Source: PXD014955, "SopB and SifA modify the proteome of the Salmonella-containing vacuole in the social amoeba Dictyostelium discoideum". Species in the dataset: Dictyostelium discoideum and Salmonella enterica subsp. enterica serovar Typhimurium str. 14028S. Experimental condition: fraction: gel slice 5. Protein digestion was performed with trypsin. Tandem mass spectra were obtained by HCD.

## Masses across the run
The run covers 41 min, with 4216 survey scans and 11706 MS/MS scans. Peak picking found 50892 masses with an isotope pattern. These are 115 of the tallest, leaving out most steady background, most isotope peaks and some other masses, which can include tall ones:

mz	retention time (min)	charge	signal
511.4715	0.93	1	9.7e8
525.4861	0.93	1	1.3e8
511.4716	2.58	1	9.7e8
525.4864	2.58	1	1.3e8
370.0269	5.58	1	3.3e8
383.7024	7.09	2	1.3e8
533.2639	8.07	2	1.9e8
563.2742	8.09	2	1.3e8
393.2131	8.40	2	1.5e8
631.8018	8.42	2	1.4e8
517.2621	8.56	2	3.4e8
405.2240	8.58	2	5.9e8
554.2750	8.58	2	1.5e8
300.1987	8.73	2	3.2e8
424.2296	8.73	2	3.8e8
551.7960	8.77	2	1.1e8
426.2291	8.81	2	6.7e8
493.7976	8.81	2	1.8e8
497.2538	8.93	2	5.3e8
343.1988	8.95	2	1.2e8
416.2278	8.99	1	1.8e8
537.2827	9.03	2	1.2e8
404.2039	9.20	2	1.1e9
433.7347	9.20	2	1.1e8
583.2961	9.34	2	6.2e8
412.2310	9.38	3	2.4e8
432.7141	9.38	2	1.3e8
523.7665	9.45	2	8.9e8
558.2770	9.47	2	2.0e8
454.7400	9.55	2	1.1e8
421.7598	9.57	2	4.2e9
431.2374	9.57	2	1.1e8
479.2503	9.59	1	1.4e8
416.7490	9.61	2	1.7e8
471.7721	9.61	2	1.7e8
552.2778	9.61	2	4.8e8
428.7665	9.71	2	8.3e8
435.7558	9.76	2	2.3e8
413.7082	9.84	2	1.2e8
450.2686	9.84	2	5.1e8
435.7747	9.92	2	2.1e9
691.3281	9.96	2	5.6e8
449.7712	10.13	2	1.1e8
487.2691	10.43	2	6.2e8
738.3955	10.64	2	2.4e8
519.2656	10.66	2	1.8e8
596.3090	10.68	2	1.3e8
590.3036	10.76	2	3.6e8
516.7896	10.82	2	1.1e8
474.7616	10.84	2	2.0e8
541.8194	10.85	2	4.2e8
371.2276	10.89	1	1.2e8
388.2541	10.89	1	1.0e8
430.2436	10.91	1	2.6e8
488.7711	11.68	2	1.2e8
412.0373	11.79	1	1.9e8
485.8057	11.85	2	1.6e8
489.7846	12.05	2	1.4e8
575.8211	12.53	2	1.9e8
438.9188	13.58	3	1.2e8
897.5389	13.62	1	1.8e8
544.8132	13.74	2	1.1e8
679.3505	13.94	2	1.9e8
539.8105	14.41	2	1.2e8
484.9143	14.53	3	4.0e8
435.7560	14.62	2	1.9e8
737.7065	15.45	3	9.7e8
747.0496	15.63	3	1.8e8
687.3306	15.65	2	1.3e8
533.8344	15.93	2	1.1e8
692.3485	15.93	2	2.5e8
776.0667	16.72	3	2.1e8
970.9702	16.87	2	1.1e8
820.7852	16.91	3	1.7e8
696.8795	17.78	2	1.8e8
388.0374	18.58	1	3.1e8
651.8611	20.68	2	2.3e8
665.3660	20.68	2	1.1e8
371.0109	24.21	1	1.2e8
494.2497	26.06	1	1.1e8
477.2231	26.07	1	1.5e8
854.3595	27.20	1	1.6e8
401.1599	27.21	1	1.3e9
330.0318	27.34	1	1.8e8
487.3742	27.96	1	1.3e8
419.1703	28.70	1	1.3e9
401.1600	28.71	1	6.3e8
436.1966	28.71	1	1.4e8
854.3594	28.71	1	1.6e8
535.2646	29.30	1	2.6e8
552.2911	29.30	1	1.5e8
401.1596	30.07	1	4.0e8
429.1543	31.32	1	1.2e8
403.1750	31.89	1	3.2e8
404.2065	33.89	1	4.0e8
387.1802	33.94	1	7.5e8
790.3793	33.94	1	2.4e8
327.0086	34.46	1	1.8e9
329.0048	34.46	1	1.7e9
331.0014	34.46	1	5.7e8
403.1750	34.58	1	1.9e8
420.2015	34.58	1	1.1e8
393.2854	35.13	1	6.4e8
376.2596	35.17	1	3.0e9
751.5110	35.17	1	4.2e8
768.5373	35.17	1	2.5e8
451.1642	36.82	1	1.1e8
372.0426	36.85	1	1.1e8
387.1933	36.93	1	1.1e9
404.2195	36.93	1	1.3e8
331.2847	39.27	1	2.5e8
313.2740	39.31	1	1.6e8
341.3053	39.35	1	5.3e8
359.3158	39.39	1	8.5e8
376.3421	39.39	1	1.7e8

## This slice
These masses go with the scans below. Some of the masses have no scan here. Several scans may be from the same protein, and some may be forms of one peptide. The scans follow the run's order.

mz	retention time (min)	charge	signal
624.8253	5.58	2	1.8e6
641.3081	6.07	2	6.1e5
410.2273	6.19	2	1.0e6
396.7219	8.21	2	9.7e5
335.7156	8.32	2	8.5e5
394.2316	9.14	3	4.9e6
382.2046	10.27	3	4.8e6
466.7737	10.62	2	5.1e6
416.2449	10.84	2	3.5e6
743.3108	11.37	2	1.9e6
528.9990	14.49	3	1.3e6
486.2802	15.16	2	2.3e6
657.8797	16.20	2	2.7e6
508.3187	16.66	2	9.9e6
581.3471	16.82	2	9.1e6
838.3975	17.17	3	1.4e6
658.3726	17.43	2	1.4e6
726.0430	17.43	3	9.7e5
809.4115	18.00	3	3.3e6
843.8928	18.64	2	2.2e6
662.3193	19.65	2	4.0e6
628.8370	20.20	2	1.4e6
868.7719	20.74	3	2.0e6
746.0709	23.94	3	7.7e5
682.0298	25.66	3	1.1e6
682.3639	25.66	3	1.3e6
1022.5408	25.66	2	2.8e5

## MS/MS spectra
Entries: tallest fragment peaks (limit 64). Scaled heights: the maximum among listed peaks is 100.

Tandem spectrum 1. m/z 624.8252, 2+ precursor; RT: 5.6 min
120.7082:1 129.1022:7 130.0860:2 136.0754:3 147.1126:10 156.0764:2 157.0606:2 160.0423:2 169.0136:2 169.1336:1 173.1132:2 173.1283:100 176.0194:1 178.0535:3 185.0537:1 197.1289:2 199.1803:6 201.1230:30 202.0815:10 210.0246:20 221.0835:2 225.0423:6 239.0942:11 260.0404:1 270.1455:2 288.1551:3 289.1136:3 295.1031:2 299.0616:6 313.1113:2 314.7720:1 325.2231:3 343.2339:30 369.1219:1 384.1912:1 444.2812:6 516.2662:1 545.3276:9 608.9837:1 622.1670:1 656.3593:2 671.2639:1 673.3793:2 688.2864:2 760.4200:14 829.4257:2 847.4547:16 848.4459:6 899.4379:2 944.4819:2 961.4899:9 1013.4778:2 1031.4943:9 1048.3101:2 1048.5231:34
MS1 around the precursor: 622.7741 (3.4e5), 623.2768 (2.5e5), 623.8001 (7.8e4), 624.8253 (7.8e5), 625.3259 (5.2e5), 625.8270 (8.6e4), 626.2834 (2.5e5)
Ion assignments:
a2: 173.1283
y10: 1048.5231
y3: 343.2339
b2: 201.1230
y8: 847.4547
y7: 760.4200
int. SN: 202.0815
y1: 147.1126
y9: 961.4899
y10-NH3: 1031.4943
y5: 545.3276
y1-H2O: 129.1022
y4: 444.2812
b3: 288.1551
y3-H2O: 325.2231
int. SNS: 289.1136
int. PV: 197.1289
y6: 673.3793
y1-NH3: 130.0860
b3-H2O: 270.1455
y6-NH3: 656.3593
int. PV-CO: 169.1336
b4-H2O: 384.1912
Peptide call: SLSNSSQTTPVK - 0.99
Source protein: Serine/threonine-protein kinase svkA (svkA, O61122)

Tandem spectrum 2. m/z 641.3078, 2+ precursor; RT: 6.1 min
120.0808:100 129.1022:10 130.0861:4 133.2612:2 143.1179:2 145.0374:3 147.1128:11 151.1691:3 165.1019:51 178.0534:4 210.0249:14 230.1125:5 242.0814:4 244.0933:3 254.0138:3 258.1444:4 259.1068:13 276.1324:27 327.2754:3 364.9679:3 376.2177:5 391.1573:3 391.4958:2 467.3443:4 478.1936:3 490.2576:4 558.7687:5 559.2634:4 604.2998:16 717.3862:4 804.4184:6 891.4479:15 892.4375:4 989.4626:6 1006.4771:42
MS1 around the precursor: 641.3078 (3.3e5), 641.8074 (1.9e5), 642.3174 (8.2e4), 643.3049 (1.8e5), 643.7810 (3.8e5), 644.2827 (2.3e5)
Ion assignments:
immonium F: 120.0808
y9: 1006.4771
b2: 276.1324
y5: 604.2998
y8: 891.4479
b2-NH3: 259.1068
y1: 147.1128
y1-H2O: 129.1022
y7: 804.4184
y9-NH3: 989.4626
y10-H2O++: 558.7687
y3: 376.2177
int. TQ: 230.1125
y6: 717.3862
y2-NH3: 258.1444
y1-NH3: 130.0861
y4: 490.2576
y10-NH3++: 559.2634
b3: 391.1573
b4: 478.1936
int. QD: 244.0933
Peptide call: FQDSSINNTQK - 0.99
Source protein: P2X receptor E (p2xE, Q54JH4)

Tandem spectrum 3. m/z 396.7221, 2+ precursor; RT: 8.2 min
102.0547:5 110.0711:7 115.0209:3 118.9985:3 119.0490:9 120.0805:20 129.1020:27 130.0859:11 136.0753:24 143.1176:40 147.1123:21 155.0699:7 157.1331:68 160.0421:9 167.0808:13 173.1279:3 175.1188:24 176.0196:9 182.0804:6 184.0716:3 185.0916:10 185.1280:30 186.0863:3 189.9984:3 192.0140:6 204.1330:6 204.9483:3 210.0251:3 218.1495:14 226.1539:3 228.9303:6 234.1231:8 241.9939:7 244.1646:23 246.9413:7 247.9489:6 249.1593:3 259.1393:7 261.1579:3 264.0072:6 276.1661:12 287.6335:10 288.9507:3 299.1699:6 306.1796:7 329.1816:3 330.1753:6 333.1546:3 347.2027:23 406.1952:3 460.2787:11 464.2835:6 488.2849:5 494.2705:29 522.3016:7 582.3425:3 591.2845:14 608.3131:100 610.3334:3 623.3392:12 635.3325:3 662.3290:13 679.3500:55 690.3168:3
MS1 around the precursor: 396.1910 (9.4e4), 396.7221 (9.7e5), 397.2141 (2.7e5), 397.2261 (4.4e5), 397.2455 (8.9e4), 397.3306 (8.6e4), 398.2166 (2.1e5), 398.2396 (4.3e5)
Ion assignments:
y5: 608.3131
a2: 157.1331
y6: 679.3500
b2: 185.1280
y4: 494.2705
y1: 175.1188
y3: 347.2027
immonium F: 120.0805
y5-NH3: 591.2845
y6-NH3: 662.3290
y2: 276.1661
y2-NH3: 259.1393
y3-NH3: 330.1753
b3: 299.1699
int. ANF: 333.1546
int. AN: 186.0863
Peptide call: LANFATR - 0.99
Source protein: Vacuolar protein sorting-associated protein 35 (vps35, Q54C24)

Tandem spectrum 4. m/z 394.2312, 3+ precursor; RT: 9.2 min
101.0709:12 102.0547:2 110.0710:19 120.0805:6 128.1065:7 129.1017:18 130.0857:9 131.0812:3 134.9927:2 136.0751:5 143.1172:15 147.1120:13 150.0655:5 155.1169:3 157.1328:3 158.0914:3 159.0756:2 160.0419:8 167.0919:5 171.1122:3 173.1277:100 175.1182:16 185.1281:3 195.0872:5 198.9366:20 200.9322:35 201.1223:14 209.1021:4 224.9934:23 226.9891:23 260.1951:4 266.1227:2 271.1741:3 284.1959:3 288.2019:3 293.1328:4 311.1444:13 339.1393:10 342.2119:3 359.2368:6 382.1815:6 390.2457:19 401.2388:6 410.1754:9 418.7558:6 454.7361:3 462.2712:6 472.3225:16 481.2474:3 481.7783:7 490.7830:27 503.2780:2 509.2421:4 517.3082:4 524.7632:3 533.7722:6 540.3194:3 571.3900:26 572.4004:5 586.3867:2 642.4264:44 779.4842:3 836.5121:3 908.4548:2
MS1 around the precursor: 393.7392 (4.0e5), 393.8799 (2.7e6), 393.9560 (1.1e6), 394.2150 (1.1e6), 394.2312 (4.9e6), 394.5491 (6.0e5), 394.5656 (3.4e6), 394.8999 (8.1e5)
Ion assignments:
a2: 173.1277
y6: 642.4264
y10++: 490.7830
y5: 571.3900
y7++: 390.2457
immonium H: 110.0710
y1: 175.1182
y4: 472.3225
int. AV-CO: 143.1172
b2: 201.1223
int. GSGH: 339.1393
y10-H2O++: 481.7783
y3: 359.2368
y8++: 418.7558
y9++: 462.2712
int. GH: 195.0872
int. GH-CO: 167.0919
int. HA: 209.1021
y1-NH3: 158.0914
int. LA-CO: 157.1328
y2: 288.2019
y11++: 540.3194
y7: 779.4842
y2-NH3: 271.1741
int. AVL: 284.1959
y8: 836.5121
y3-NH3: 342.2119
int. AV: 171.1122
int. LA: 185.1281
int. GHA: 266.1227
Peptide call: TVGSGHAVLALR - 0.99
Source protein: Beta-xylosidase-like protein (DDB_G0288289, Q54J53)

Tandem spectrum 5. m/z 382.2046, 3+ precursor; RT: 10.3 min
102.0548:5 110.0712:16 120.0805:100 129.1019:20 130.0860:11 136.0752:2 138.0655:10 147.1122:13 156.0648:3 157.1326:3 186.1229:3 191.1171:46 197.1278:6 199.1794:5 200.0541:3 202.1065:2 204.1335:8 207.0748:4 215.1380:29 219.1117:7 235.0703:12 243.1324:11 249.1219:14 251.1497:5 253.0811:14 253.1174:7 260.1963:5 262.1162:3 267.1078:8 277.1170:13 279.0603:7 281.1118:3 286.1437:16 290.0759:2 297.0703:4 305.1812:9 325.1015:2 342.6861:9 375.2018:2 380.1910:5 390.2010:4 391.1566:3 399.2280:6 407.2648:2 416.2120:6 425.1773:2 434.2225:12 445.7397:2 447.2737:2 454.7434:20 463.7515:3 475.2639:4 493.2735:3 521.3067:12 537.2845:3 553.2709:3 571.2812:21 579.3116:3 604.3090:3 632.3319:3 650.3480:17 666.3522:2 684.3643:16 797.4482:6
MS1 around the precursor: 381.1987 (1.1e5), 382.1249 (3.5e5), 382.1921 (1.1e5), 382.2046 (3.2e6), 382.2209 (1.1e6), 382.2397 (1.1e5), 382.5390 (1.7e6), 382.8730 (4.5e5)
Ion assignments:
immonium F: 120.0805
a2: 191.1171
int. EL-CO: 215.1380
y5: 571.2812
y8-H2O++: 454.7434
y1-H2O: 129.1019
y5++: 286.1437
immonium H: 110.0712
y6: 684.3643
int. FE-CO: 249.1219
y1: 147.1122
int. FE: 277.1170
y4: 434.2225
y1-NH3: 130.0860
int. EL: 243.1324
y3: 305.1812
y6++: 342.6861
y2: 204.1335
int. HE: 267.1078
b2: 219.1117
y4-H2O: 416.2120
y7++: 399.2280
y7: 797.4482
immonium E: 102.0548
int. LH: 251.1497
int. LHE: 380.1910
int. FEL: 390.2010
y8++: 463.7515
y5-H2O: 553.2709
int. ELLH: 493.2735
y9++: 537.2845
y2-H2O: 186.1229
int. HETG: 425.1773
y6-H2O: 666.3522
Peptide call: AFELLHETGK - 0.99
Source protein: Beta-xylosidase-like protein (DDB_G0288289, Q54J53)

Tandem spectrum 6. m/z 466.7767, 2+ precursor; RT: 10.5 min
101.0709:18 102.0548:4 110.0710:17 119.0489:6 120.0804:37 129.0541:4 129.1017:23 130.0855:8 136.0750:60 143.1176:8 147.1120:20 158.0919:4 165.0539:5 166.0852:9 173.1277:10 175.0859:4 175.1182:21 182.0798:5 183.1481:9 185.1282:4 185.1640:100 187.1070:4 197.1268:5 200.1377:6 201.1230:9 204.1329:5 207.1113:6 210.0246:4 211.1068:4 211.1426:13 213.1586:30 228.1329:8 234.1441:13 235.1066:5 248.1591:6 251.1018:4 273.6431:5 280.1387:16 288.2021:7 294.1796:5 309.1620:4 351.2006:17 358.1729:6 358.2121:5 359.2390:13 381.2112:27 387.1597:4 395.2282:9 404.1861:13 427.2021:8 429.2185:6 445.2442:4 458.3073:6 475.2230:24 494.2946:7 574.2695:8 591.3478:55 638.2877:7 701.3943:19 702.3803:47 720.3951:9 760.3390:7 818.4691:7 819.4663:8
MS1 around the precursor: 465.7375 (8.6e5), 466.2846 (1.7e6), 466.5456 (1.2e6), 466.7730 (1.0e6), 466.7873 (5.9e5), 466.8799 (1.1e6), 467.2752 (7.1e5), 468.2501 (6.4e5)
Ion assignments:
a2: 185.1640
y5: 591.3478
y6-H2O: 702.3803
immonium F: 120.0804
b2: 213.1586
y1-H2O: 129.1017
y1: 147.1120
y6: 720.3951
y3: 395.2282
y1-NH3: 130.0855
y4: 494.2946
y2: 248.1591
immonium E: 102.0548
int. PVFT: 445.2442
Peptide call: IVEPVFTK - 0.99
Source protein: P2X receptor E (p2xE, Q54JH4)

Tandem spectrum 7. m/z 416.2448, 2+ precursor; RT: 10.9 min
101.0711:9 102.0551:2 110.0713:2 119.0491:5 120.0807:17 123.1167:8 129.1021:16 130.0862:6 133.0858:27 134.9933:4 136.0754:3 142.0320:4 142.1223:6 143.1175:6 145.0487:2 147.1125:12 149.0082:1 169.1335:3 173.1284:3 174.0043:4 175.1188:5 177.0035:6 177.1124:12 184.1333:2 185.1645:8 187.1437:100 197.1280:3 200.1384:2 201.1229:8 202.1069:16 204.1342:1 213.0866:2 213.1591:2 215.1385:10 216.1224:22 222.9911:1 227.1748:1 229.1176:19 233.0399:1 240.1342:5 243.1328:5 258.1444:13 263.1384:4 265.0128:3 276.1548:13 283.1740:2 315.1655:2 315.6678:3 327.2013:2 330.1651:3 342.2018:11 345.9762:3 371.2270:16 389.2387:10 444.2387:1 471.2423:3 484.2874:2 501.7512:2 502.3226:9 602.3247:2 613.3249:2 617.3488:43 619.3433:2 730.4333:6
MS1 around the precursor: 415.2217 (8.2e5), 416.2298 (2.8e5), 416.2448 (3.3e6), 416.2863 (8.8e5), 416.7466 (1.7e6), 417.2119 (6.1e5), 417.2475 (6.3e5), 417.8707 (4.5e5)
Ion assignments:
a2: 187.1437
y5: 617.3488
int. LD: 229.1176
y3-H2O: 371.2270
y1-H2O: 129.1021
y2-H2O: 258.1444
y2: 276.1548
y1: 147.1125
int. LDL: 342.2018
y3: 389.2387
b2: 215.1385
y4: 502.3226
int. LD-CO: 201.1229
y1-NH3: 130.0862
y6: 730.4333
int. IE: 243.1328
int. DLIE: 471.2423
b2-H2O: 197.1280
b3: 330.1651
immonium E: 102.0551
int. LI: 227.1748
Peptide call: TLDLIEK - 0.75; else TIDLLEK - 0.25
Source protein: Myosin-J heavy chain (myoJ, P54697) (or a close relative)

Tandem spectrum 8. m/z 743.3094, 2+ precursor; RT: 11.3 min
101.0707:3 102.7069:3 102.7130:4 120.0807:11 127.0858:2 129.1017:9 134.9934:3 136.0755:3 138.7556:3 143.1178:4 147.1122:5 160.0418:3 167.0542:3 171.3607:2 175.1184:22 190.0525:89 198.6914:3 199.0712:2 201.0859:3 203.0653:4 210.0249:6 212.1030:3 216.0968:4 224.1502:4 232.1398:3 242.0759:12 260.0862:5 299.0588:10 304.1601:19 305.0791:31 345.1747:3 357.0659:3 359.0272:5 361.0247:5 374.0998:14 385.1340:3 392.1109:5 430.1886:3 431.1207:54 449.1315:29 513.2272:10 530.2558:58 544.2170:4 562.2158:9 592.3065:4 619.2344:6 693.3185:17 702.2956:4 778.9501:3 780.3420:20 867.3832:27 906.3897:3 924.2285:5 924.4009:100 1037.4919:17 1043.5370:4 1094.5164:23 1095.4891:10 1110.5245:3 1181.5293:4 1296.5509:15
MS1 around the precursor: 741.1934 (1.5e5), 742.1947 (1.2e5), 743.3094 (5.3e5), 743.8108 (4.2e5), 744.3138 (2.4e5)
Ion assignments:
y8: 924.4009
b1: 190.0525
y4: 530.2558
b4-H2O: 431.1207
b2: 305.0791
b4: 449.1315
y7: 867.3832
y10: 1094.5164
y1: 175.1184
y6: 780.3420
y2: 304.1601
y5: 693.3185
y9: 1037.4919
b3-H2O: 374.0998
int. DSG-H2O: 242.0759
y4-NH3: 513.2272
b5: 562.2158
b6: 619.2344
b3: 392.1109
int. DSG: 260.0862
int. DS: 203.0653
y11: 1181.5293
b4-CH4SO: 385.1340
int. LGSS: 345.1747
y8-H2O: 906.3897
immonium Y: 136.0755
Peptide call: [+42.0106]-M[+15.9949]DSGLGSSYPEER - 0.99
Source protein: Dual specificity protein kinase shkC (shkC, Q54Y55)

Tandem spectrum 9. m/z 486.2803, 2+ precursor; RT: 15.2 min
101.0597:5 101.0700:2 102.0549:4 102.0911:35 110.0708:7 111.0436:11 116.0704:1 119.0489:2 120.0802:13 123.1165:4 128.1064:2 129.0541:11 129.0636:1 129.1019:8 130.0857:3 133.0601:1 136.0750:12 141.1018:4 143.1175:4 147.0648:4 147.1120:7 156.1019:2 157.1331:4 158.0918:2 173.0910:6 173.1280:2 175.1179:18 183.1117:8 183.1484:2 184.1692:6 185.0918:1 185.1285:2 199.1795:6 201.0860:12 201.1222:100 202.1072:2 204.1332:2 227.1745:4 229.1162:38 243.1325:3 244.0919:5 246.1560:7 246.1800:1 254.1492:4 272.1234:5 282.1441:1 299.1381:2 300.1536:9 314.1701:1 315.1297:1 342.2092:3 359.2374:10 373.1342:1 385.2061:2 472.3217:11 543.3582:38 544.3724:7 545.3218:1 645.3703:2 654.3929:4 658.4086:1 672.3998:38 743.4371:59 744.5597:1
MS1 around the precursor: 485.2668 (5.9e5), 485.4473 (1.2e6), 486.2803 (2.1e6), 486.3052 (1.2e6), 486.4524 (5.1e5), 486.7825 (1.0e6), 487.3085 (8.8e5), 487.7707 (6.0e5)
Ion assignments:
a2: 201.1222
y7: 743.4371
y6: 672.3998
b2: 229.1162
y5: 543.3582
y1: 175.1179
int. AE: 201.0860
y4: 472.3217
y3: 359.2374
b3: 300.1536
y2: 246.1560
int. AE-CO: 173.0910
int. LI-CO: 199.1795
int. AEA: 272.1234
int. LI: 227.1745
y6-H2O: 654.3929
int. LA-CO: 157.1331
immonium E: 102.0549
y3-NH3: 342.2092
int. LAEA: 385.2061
int. LA: 185.1285
y1-NH3: 158.0918
b3-H2O: 282.1441
int. LAE: 314.1701
Peptide call: DLAEALIAR - 0.99
Source protein: NOL1/NOP2/Sun family protein (nol1, Q54TL4)

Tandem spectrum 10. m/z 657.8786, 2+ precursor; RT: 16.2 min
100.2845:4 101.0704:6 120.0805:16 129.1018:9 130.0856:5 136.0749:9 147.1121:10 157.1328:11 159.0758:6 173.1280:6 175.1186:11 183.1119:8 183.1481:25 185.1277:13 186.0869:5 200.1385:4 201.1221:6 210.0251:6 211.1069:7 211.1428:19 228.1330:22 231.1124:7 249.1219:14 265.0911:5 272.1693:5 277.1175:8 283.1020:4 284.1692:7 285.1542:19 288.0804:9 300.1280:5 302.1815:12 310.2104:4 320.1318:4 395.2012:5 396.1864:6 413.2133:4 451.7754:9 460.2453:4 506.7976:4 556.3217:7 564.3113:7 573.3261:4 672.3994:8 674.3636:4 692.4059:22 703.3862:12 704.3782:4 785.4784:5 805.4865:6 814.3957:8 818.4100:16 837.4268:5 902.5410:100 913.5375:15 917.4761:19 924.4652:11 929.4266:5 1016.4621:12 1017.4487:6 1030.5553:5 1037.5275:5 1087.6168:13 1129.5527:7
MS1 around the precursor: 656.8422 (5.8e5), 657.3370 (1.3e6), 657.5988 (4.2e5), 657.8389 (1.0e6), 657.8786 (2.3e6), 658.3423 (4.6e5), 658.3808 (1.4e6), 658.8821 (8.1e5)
Ion assignments:
y8: 902.5410
y6: 692.4059
b2: 228.1330
b3: 285.1542
immonium F: 120.0805
y10: 1087.6168
y1: 175.1186
y8++: 451.7754
b2-NH3: 211.1069
y7: 805.4865
b4-NH3: 396.1864
immonium Q: 101.0704
int. NGQ: 300.1280
b4-H2O: 395.2012
b4: 413.2133
a2: 200.1385
y9-H2O++: 506.7976
Peptide call: LNGQPIGSFLIR - 0.99
Source protein: Dual specificity protein kinase shkC (shkC, Q54Y55)

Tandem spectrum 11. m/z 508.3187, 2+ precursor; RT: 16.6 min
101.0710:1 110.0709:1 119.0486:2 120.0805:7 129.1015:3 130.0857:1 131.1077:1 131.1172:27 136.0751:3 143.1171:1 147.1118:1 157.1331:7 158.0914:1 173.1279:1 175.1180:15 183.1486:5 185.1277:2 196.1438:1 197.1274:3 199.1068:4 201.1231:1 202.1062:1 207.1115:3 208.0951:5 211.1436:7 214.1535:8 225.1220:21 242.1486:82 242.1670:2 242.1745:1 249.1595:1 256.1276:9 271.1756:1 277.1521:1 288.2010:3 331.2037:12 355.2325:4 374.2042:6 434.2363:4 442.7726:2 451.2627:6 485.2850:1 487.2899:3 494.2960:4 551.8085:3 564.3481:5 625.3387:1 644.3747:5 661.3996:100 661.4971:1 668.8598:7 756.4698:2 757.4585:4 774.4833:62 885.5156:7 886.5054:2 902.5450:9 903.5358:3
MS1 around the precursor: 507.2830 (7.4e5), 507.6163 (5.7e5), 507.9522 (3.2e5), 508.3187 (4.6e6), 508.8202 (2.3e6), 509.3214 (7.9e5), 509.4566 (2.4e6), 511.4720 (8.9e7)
Ion assignments:
y5: 661.3996
b2: 242.1486
y6: 774.4833
b2-NH3: 225.1220
y1: 175.1180
y5++: 331.2037
y7: 902.5450
a2: 214.1535
y7-NH3: 885.5156
int. LP: 211.1436
int. PLY: 374.2042
y3: 451.2627
y4: 564.3481
int. LP-CO: 183.1486
y5-NH3: 644.3747
b3: 355.2325
y3-NH3: 434.2363
y6-NH3: 757.4585
y2: 288.2010
immonium Y: 136.0751
int. LPLY: 487.2899
y2-NH3: 271.1756
int. LY-CO: 249.1595
immonium Q: 101.0710
int. LY: 277.1521
y1-NH3: 158.0914
Peptide call: IQLPLYLR - 0.99
Source protein: Dual specificity protein kinase shkC (shkC, Q54Y55)

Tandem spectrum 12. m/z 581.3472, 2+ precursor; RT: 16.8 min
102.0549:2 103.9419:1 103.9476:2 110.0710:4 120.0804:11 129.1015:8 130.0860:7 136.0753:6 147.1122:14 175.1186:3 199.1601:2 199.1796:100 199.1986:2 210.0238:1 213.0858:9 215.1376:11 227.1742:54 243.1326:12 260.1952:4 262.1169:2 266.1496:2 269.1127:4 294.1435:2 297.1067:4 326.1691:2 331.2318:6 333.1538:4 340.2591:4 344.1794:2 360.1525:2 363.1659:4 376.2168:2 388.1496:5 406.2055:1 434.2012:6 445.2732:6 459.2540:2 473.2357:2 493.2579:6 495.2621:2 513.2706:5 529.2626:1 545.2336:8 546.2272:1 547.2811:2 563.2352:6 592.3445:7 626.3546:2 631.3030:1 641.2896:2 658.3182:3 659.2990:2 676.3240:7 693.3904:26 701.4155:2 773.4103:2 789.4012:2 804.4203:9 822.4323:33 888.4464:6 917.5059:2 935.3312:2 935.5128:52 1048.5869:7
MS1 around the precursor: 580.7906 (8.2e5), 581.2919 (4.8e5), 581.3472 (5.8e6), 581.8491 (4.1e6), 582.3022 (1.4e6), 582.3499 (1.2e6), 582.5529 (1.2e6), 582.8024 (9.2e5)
Ion assignments:
a2: 199.1796
b2: 227.1742
y8: 935.5128
y7: 822.4323
y6: 693.3904
y1: 147.1122
int. LE: 243.1326
immonium F: 120.0804
int. LE-CO: 215.1376
y7-H2O: 804.4203
y1-H2O: 129.1015
y5: 592.3445
y1-NH3: 130.0860
y3: 331.2318
int. TFNA: 434.2012
y4: 445.2732
int. FNA: 333.1538
int. TFN: 363.1659
y2: 260.1952
b3: 340.2591
int. FN: 262.1169
immonium E: 102.0549
y8-H2O: 917.5059
int. LET: 344.1794
int. LET-H2O: 326.1691
y8-H2O++: 459.2540
Peptide call: LLLETFNAIK - 0.99
Source protein: Beta-xylosidase-like protein (DDB_G0288289, Q54J53)

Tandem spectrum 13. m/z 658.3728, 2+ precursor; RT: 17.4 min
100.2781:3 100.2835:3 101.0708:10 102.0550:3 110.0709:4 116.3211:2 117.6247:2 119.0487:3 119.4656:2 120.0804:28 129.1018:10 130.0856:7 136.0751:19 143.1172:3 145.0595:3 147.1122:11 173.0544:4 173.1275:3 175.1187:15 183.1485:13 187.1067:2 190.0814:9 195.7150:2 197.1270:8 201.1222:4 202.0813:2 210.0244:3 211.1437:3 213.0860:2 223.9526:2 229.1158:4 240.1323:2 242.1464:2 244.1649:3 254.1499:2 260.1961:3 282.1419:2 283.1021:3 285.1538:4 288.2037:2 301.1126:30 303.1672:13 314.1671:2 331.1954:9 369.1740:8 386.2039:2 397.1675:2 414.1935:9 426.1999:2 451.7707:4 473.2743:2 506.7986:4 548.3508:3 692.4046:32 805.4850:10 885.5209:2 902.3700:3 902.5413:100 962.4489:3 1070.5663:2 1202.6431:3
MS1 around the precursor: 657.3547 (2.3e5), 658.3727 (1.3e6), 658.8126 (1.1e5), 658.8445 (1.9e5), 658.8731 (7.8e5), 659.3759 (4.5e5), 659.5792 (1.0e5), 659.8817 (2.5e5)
Compared with scan 10, this peptide measures about 0.99 Da heavier. Recurring here: scan 10's y1, y6, y7, y8 and y8++. Shifted by that mass: scan 10's b2 to 229.1158, b4 to 414.1935.
Ion assignments:
y8: 902.5413
y6: 692.4046
int. N[+0.9840]GQ: 301.1126
immonium F: 120.0804
y1: 175.1187
int. PI-CO: 183.1485
y7: 805.4850
immonium Q: 101.0708
b4: 414.1935
a2: 201.1222
y8++: 451.7707
b2: 229.1158
int. N[+0.9840]G: 173.0544
y9-H2O++: 506.7986
y4: 548.3508
int. GS: 145.0595
int. PI: 211.1437
y11: 1202.6431
y8-NH3: 885.5209
b4-NH3: 397.1675
y2: 288.2037
Peptide call: LN[+0.9840]GQPIGSFLIR - 0.98
Source protein: Dual specificity protein kinase shkC (shkC, Q54Y55)

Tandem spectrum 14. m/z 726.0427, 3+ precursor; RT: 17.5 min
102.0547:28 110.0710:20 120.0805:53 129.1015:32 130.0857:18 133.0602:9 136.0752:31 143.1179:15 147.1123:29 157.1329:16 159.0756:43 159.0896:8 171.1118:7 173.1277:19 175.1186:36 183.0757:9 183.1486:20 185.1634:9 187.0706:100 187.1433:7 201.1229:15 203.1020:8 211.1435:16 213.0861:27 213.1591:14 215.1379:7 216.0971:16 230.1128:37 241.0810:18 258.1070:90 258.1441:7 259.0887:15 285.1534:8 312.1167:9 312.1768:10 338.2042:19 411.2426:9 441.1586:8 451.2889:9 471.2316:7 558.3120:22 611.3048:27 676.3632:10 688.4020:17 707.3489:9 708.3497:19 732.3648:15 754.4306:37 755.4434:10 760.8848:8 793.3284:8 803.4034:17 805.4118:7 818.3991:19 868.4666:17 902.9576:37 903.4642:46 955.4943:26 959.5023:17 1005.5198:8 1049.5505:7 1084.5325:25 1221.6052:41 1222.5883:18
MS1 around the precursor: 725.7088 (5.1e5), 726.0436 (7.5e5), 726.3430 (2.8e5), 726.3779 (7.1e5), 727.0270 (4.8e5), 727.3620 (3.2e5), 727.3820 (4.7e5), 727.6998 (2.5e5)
Ion assignments:
b2: 187.0706
b3: 258.1070
immonium F: 120.0805
y15++ isotope: 903.4642
a2: 159.0756
y10: 1221.6052
y15++: 902.9576
y6: 754.4306
a3: 230.1128
y1: 175.1186
immonium E: 102.0547
y10++: 611.3048
y8: 955.4943
y9: 1084.5325
y4: 558.3120
immonium H: 110.0710
y16++: 959.5023
y7: 868.4666
int. LG-CO: 143.1179
y2: 312.1768
y3: 411.2426
int. GIN: 285.1534
immonium W: 159.0896
y12++: 760.8848
int. GINW: 471.2316
int. LG: 171.1118
Peptide call: DAALGINWLHESNPVFVHR isolated at M+1 - 0.99
Source protein: Dual specificity protein kinase shkC (shkC, Q54Y55)

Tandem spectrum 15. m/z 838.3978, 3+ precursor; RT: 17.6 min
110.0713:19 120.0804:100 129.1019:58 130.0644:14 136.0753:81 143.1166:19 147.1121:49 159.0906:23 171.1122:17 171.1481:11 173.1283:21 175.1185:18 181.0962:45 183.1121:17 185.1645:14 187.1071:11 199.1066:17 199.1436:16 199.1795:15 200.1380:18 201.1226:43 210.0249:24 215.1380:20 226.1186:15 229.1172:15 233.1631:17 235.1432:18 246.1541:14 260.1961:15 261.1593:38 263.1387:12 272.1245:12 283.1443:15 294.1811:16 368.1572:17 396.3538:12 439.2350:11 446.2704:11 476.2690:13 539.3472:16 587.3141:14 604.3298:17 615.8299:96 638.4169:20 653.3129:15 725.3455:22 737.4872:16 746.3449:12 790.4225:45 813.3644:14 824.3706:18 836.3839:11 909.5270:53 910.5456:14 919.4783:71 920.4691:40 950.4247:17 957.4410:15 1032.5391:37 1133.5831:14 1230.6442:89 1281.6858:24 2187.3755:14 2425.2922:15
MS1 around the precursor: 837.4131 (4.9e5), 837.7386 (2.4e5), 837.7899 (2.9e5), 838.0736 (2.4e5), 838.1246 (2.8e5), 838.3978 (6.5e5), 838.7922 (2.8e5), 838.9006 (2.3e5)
Ion assignments: no ion series assigned
Peptide call: unassigned

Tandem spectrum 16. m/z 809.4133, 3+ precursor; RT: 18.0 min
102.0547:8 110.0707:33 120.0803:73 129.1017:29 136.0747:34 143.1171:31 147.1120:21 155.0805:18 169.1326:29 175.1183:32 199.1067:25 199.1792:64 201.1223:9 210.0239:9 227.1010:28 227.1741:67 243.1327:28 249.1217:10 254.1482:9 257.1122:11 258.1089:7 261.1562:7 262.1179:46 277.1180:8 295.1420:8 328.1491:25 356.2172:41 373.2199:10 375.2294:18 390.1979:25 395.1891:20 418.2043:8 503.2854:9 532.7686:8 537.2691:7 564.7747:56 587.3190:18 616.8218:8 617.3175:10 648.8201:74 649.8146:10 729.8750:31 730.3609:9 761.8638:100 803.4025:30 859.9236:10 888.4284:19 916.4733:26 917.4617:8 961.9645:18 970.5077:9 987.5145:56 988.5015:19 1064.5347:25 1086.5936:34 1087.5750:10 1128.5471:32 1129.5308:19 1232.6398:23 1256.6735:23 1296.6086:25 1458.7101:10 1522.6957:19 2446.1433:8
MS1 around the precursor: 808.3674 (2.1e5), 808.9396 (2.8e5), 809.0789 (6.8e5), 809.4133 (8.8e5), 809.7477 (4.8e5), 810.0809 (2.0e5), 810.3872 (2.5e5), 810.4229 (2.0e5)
Ion assignments:
y14++: 761.8638
y12++: 648.8201
immonium F: 120.0803
b2: 227.1741
a2: 199.1792
y10++: 564.7747
b3: 356.2172
immonium H: 110.0707
y1: 175.1183
y10: 1128.5471
precursor-NH3+++: 803.4025
int. LE: 243.1327
int. PE: 227.1010
int. LEF: 390.1979
int. PE-CO: 199.1067
y12-CH4SO: 1232.6398
int. PEPA: 395.1891
y17++: 888.4284
y18++: 961.9645
y3: 375.2294
int. GP: 155.0805
y16++: 859.9236
int. EF-CO: 249.1217
int. GPV: 254.1482
int. SI: 201.1223
b4: 503.2854
int. FF: 295.1420
immonium E: 102.0547
y12-CH4SO++: 616.8218
int. EF: 277.1180
int. LEFF: 537.2691
Peptide call: ILEFFGPVPEPAPGHSIM[+15.9949]DTVR isolated at M+1 - 0.90
Source protein: Dual specificity protein kinase shkC (shkC, Q54Y55)

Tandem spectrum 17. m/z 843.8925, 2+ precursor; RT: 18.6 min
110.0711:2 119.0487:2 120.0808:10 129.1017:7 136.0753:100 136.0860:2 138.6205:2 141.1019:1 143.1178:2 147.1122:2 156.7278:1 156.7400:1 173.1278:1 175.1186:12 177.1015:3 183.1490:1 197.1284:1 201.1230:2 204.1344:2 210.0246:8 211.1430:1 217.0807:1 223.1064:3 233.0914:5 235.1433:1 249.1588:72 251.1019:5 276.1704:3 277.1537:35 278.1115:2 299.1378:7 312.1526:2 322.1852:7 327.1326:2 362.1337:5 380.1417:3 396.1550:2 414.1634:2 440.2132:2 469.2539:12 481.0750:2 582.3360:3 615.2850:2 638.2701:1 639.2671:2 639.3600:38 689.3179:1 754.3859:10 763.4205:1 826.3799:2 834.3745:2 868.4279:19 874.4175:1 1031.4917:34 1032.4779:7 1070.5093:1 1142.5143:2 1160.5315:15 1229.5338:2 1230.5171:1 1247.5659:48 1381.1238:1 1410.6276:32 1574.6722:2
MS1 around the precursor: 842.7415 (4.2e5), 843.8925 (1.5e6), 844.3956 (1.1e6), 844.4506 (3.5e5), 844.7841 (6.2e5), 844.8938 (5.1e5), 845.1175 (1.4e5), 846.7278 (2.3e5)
Ion assignments:
immonium Y: 136.0753
a2: 249.1588
y10: 1247.5659
y5: 639.3600
b2: 277.1537
y8: 1031.4917
y11: 1410.6276
y7: 868.4279
y9: 1160.5315
y1: 175.1186
y3: 469.2539
immonium F: 120.0808
y6: 754.3859
y2: 322.1852
int. YY-CO: 299.1378
int. YS: 251.1019
int. YSE-H2O: 362.1337
int. YS-H2O: 233.0914
int. YS-CO: 223.1064
int. YSE: 380.1417
y4: 582.3360
b3: 440.2132
int. YYS-H2O: 396.1550
int. YY: 327.1326
y9-H2O: 1142.5143
y10-H2O++: 615.2850
int. YN: 278.1115
int. YYS: 414.1634
int. SE: 217.0807
Peptide call: LYYSEYNDGLFFR - 0.99
Source protein: Beta-xylosidase-like protein (DDB_G0288289, Q54J53)

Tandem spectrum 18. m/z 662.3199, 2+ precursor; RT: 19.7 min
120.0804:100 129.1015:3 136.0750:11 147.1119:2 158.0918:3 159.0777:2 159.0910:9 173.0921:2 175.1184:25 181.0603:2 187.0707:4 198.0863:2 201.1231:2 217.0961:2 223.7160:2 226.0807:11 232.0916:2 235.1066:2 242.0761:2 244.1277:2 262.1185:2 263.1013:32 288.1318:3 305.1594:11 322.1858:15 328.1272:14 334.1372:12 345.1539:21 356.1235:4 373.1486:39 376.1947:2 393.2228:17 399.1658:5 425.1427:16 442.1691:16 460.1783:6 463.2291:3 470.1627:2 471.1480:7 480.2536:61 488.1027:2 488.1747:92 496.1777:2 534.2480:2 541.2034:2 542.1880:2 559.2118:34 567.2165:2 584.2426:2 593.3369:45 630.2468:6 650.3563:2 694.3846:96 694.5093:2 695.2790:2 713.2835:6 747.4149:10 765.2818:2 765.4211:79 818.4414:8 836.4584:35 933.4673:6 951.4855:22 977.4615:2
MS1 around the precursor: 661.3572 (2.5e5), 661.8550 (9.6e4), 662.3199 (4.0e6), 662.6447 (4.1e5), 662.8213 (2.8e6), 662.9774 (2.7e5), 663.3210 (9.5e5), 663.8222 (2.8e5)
Ion assignments:
immonium F: 120.0804
y6: 694.3846
b4: 488.1747
y7: 765.4211
y4: 480.2536
y5: 593.3369
b3: 373.1486
y8: 836.4584
b5: 559.2118
int. FD: 263.1013
y1: 175.1184
y9: 951.4855
a3: 345.1539
y3: 393.2228
y2: 322.1858
int. FDA: 334.1372
b2: 226.0807
y2-NH3: 305.1594
y7-H2O: 747.4149
y8-H2O: 818.4414
b4-NH3: 471.1480
b6: 630.2468
a4: 460.1783
b7-H2O: 713.2835
y9-H2O: 933.4673
int. DA: 187.0707
b3-NH3: 356.1235
y1-NH3: 158.0918
y4-NH3: 463.2291
b5-H2O: 541.2034
y3-NH3: 376.1947
b4-H2O: 470.1627
int. NF: 262.1185
int. FD-CO: 235.1066
b5-NH3: 542.1880
int. AT: 173.0921
int. AAT: 244.1277
int. LS: 201.1231
a2: 198.0863
Peptide call: [-17.0265]-QNFDAATLSAFR - 0.99
Source protein: Dual specificity protein kinase shkC (shkC, Q54Y55)

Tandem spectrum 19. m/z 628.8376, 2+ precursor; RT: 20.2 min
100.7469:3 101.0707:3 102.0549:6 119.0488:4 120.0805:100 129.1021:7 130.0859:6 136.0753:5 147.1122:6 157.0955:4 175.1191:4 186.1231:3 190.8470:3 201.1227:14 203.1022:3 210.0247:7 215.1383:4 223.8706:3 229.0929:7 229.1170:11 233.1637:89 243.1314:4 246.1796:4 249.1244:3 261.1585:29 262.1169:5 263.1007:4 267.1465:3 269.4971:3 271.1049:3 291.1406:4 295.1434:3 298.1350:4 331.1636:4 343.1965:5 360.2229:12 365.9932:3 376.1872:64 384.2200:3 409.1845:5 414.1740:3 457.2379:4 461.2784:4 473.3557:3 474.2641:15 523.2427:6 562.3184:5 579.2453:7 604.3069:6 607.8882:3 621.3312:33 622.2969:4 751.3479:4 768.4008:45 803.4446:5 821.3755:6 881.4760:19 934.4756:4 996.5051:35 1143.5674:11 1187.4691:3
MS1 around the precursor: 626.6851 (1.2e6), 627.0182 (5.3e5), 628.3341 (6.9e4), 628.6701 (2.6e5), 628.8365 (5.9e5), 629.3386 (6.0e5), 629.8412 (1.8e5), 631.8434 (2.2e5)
Ion assignments:
immonium F: 120.0805
a2: 233.1637
b3: 376.1872
y6: 768.4008
y8: 996.5051
y5: 621.3312
b2: 261.1585
y7: 881.4760
y4: 474.2641
int. DI-CO: 201.1227
y3: 360.2229
y9: 1143.5674
int. DI: 229.1170
y1-H2O: 129.1021
int. NN: 229.0929
y1: 147.1122
y1-NH3: 130.0859
y5-NH3: 604.3069
y3-NH3: 343.1965
int. FFN: 409.1845
int. FN: 262.1169
y4-NH3: 457.2379
int. FD: 263.1007
y2: 246.1796
int. FF: 295.1434
int. FF-CO: 267.1465
Peptide call: IFDIFFNNVK - 0.99
Source protein: Vacuolar protein sorting-associated protein 35 (vps35, Q54C24)

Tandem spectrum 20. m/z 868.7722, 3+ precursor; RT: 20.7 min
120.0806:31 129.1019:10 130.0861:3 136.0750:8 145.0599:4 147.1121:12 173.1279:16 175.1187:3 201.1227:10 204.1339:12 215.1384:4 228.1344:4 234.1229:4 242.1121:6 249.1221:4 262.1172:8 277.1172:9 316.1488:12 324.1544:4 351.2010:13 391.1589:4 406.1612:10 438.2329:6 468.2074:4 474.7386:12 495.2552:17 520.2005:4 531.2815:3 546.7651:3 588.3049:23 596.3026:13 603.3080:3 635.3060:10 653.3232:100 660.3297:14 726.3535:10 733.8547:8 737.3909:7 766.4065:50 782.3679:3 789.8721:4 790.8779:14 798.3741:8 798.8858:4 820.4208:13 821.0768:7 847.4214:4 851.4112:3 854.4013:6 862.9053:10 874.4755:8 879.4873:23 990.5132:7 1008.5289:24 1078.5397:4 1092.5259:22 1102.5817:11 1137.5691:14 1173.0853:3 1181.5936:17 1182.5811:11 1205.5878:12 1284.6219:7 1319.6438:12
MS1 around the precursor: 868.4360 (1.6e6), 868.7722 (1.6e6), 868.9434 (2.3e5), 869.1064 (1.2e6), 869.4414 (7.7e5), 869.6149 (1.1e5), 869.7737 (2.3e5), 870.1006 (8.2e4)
Ion assignments:
y7: 653.3232
y8: 766.4065
immonium F: 120.0806
y10: 1008.5289
y9: 879.4873
b10: 1092.5259
y21++: 1181.5936
y5: 495.2552
b12++: 660.3297
y11: 1137.5691
y3: 351.2010
y6: 596.3026
y22+++: 820.4208
y2: 204.1339
y1: 147.1121
b12: 1319.6438
b15++: 862.9053
y1-H2O: 129.1019
int. FEE: 406.1612
y7-H2O: 635.3060
int. FE: 277.1172
b13++: 733.8547
int. NF: 262.1172
b7: 737.3909
y10-H2O: 990.5132
b3: 242.1121
y4: 438.2329
b15-NH3++: 854.4013
int. IN: 228.1344
int. NFE: 391.1589
int. NF-CO: 234.1229
int. NFEE: 520.2005
int. PPE: 324.1544
b5: 468.2074
b14-NH3++: 789.8721
b2: 145.0599
int. FE-CO: 249.1221
b10++: 546.7651
y1-NH3: 130.0861
b11++: 603.3080
y21-NH3++: 1173.0853
Peptide call: SGPPEIRPEEINFEELIGTGSFGK isolated at M+1 - 0.99
Source protein: Dual specificity protein kinase shkC (shkC, Q54Y55)

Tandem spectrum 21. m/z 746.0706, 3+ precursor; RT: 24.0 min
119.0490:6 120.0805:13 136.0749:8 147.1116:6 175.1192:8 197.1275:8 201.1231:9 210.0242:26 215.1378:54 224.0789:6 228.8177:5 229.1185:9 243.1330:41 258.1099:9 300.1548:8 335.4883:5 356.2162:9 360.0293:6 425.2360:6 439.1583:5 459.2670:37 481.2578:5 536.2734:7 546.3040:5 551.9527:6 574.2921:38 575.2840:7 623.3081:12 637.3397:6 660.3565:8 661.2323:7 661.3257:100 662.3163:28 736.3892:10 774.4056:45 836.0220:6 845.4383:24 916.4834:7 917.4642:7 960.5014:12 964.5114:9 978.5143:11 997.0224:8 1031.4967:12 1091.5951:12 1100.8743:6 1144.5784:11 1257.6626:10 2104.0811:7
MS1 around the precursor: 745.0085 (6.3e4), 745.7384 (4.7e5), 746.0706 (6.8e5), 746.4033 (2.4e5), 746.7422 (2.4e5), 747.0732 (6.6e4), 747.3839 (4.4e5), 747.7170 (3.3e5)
Ion assignments:
y6: 661.3257
a2: 215.1378
y7: 774.4056
b2: 243.1330
y5: 574.2921
y4: 459.2670
y8: 845.4383
b10: 1091.5951
b9-H2O: 960.5014
y10: 1031.4967
y11: 1144.5784
b9: 978.5143
y12: 1257.6626
int. LD: 229.1185
int. IS: 201.1231
b3: 356.2162
y19++: 997.0224
y1: 175.1192
b12++: 660.3565
int. ALD: 300.1548
y9: 916.4834
b4-H2O: 425.2360
b10++: 546.3040
Peptide call: EIISALDHVIIDAAISDLNGR isolated at M+1 - 0.99
Source protein: Dual specificity protein kinase shkC (shkC, Q54Y55)

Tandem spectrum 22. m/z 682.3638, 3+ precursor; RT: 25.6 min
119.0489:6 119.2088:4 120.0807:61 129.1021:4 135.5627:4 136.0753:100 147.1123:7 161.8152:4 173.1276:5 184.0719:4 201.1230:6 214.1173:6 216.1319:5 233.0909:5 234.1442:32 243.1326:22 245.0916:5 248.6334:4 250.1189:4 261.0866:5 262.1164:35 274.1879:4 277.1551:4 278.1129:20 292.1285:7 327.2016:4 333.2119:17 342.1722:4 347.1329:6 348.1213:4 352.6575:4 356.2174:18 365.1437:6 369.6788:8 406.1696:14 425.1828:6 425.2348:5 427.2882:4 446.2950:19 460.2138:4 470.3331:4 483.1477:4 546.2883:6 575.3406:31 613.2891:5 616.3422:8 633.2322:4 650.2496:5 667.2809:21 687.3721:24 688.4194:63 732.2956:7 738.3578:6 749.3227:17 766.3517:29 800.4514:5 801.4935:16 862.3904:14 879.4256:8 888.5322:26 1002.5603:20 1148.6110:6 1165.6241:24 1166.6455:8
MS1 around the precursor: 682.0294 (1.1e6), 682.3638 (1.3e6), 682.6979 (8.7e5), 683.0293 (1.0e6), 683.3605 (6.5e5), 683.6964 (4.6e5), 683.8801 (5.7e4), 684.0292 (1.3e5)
Ion assignments:
immonium Y: 136.0753
y6: 688.4194
immonium F: 120.0807
b2: 262.1164
y2: 234.1442
y5: 575.3406
b6: 766.3517
y8: 888.5322
y10: 1165.6241
int. IE: 243.1326
b5: 667.2809
int. NY: 278.1129
y4: 446.2950
int. LIE: 356.2174
y3: 333.2119
b6-NH3: 749.3227
y7: 801.4935
int. NYQ: 406.1696
b7: 879.4256
y1: 147.1123
int. YQ: 292.1285
y10-NH3: 1148.6110
int. SL: 201.1230
int. NV: 214.1173
int. YNS-H2O: 347.1329
b3: 425.1828
a6: 738.3578
int. YNS: 365.1437
b2-NH3: 245.0916
y2-H2O: 216.1319
b5-NH3: 650.2496
int. SL-CO: 173.1276
int. NVI: 327.2016
y1-H2O: 129.1021
int. NY-CO: 250.1189
int. IY: 277.1551
Peptide call: FNYQNVIYNSLIEIVSK isolated at M+1 - 0.99
Source protein: Dual specificity protein kinase shkC (shkC, Q54Y55)

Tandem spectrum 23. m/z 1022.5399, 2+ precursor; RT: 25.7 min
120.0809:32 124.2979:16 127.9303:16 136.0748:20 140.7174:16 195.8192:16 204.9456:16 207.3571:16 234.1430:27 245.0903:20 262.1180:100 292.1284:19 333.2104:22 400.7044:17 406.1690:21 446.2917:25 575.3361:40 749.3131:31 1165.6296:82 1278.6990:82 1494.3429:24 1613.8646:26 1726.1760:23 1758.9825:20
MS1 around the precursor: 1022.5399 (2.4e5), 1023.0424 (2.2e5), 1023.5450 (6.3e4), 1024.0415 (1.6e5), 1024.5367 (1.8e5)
Ion assignments:
b2: 262.1180
y10: 1165.6296
y11: 1278.6990
y5: 575.3361
immonium F: 120.0809
b6-NH3: 749.3131
y2: 234.1430
y4: 446.2917
y3: 333.2104
int. NYQ: 406.1690
b2-NH3: 245.0903
immonium Y: 136.0748
int. YQ: 292.1284
Peptide call: FNYQNVIYNSLIEIVSK - 0.90
Source protein: Dual specificity protein kinase shkC (shkC, Q54Y55)

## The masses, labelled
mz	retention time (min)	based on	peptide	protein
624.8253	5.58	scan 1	SLSNSSQTTPVK	svkA
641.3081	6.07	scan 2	FQDSSINNTQK	p2xE
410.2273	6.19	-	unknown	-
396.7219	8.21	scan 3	LANFATR	vps35
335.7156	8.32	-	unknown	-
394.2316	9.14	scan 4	TVGSGHAVLALR	Beta-xylosidase-like protein (Q54J53)
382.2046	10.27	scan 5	AFELLHETGK	Beta-xylosidase-like protein (Q54J53)
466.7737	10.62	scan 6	IVEPVFTK	p2xE
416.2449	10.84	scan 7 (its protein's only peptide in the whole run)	TLDLIEK (I or L uncertain)	myoJ (or a close relative) (rests on one peptide)
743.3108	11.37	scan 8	[+42.0106]-M[+15.9949]DSGLGSSYPEER	shkC
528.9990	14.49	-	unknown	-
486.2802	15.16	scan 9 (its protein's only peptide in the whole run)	DLAEALIAR	nol1 (rests on one peptide)
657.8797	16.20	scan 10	LNGQPIGSFLIR	shkC
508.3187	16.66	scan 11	IQLPLYLR	shkC
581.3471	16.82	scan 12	LLLETFNAIK	Beta-xylosidase-like protein (Q54J53)
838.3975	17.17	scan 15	unknown	-
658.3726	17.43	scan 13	LN[+0.9840]GQPIGSFLIR	shkC
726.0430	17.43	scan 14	DAALGINWLHESNPVFVHR isolated at M+1	shkC
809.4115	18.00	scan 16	ILEFFGPVPEPAPGHSIM[+15.9949]DTVR isolated at M+1	shkC
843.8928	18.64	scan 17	LYYSEYNDGLFFR	Beta-xylosidase-like protein (Q54J53)
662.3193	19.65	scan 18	[-17.0265]-QNFDAATLSAFR	shkC
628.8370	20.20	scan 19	IFDIFFNNVK	vps35
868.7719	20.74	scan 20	SGPPEIRPEEINFEELIGTGSFGK isolated at M+1	shkC
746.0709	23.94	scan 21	EIISALDHVIIDAAISDLNGR isolated at M+1	shkC
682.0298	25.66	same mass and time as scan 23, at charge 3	FNYQNVIYNSLIEIVSK	shkC
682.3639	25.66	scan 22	FNYQNVIYNSLIEIVSK isolated at M+1	shkC
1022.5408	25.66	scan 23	FNYQNVIYNSLIEIVSK	shkC

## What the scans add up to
- Scans 2 and 6: 2 peptides of P2X receptor E (p2xE, Q54JH4). These scans cover residues 274-281 and 349-359 of its 388 residues.
- Scans 3 and 19: 2 peptides of Vacuolar protein sorting-associated protein 35 (vps35, Q54C24). These scans cover residues 309-315 and 326-335 of its 781 residues.
- Scans 4, 5, 12 and 17: 4 peptides of Beta-xylosidase-like protein (DDB_G0288289, Q54J53). These scans cover residues 48-59, 200-209, 279-291 and 353-362 of its 490 residues.
- Scans 8, 10, 11, 13, 14, 16, 18, 20, 21, 22 and 23: 9 peptides of Dual specificity protein kinase shkC (shkC, Q54Y55). These scans cover residues 1-37, 56-67, 115-122, 128-146, 274-294, 368-389, 410-421 and 453-469 of its 506 residues.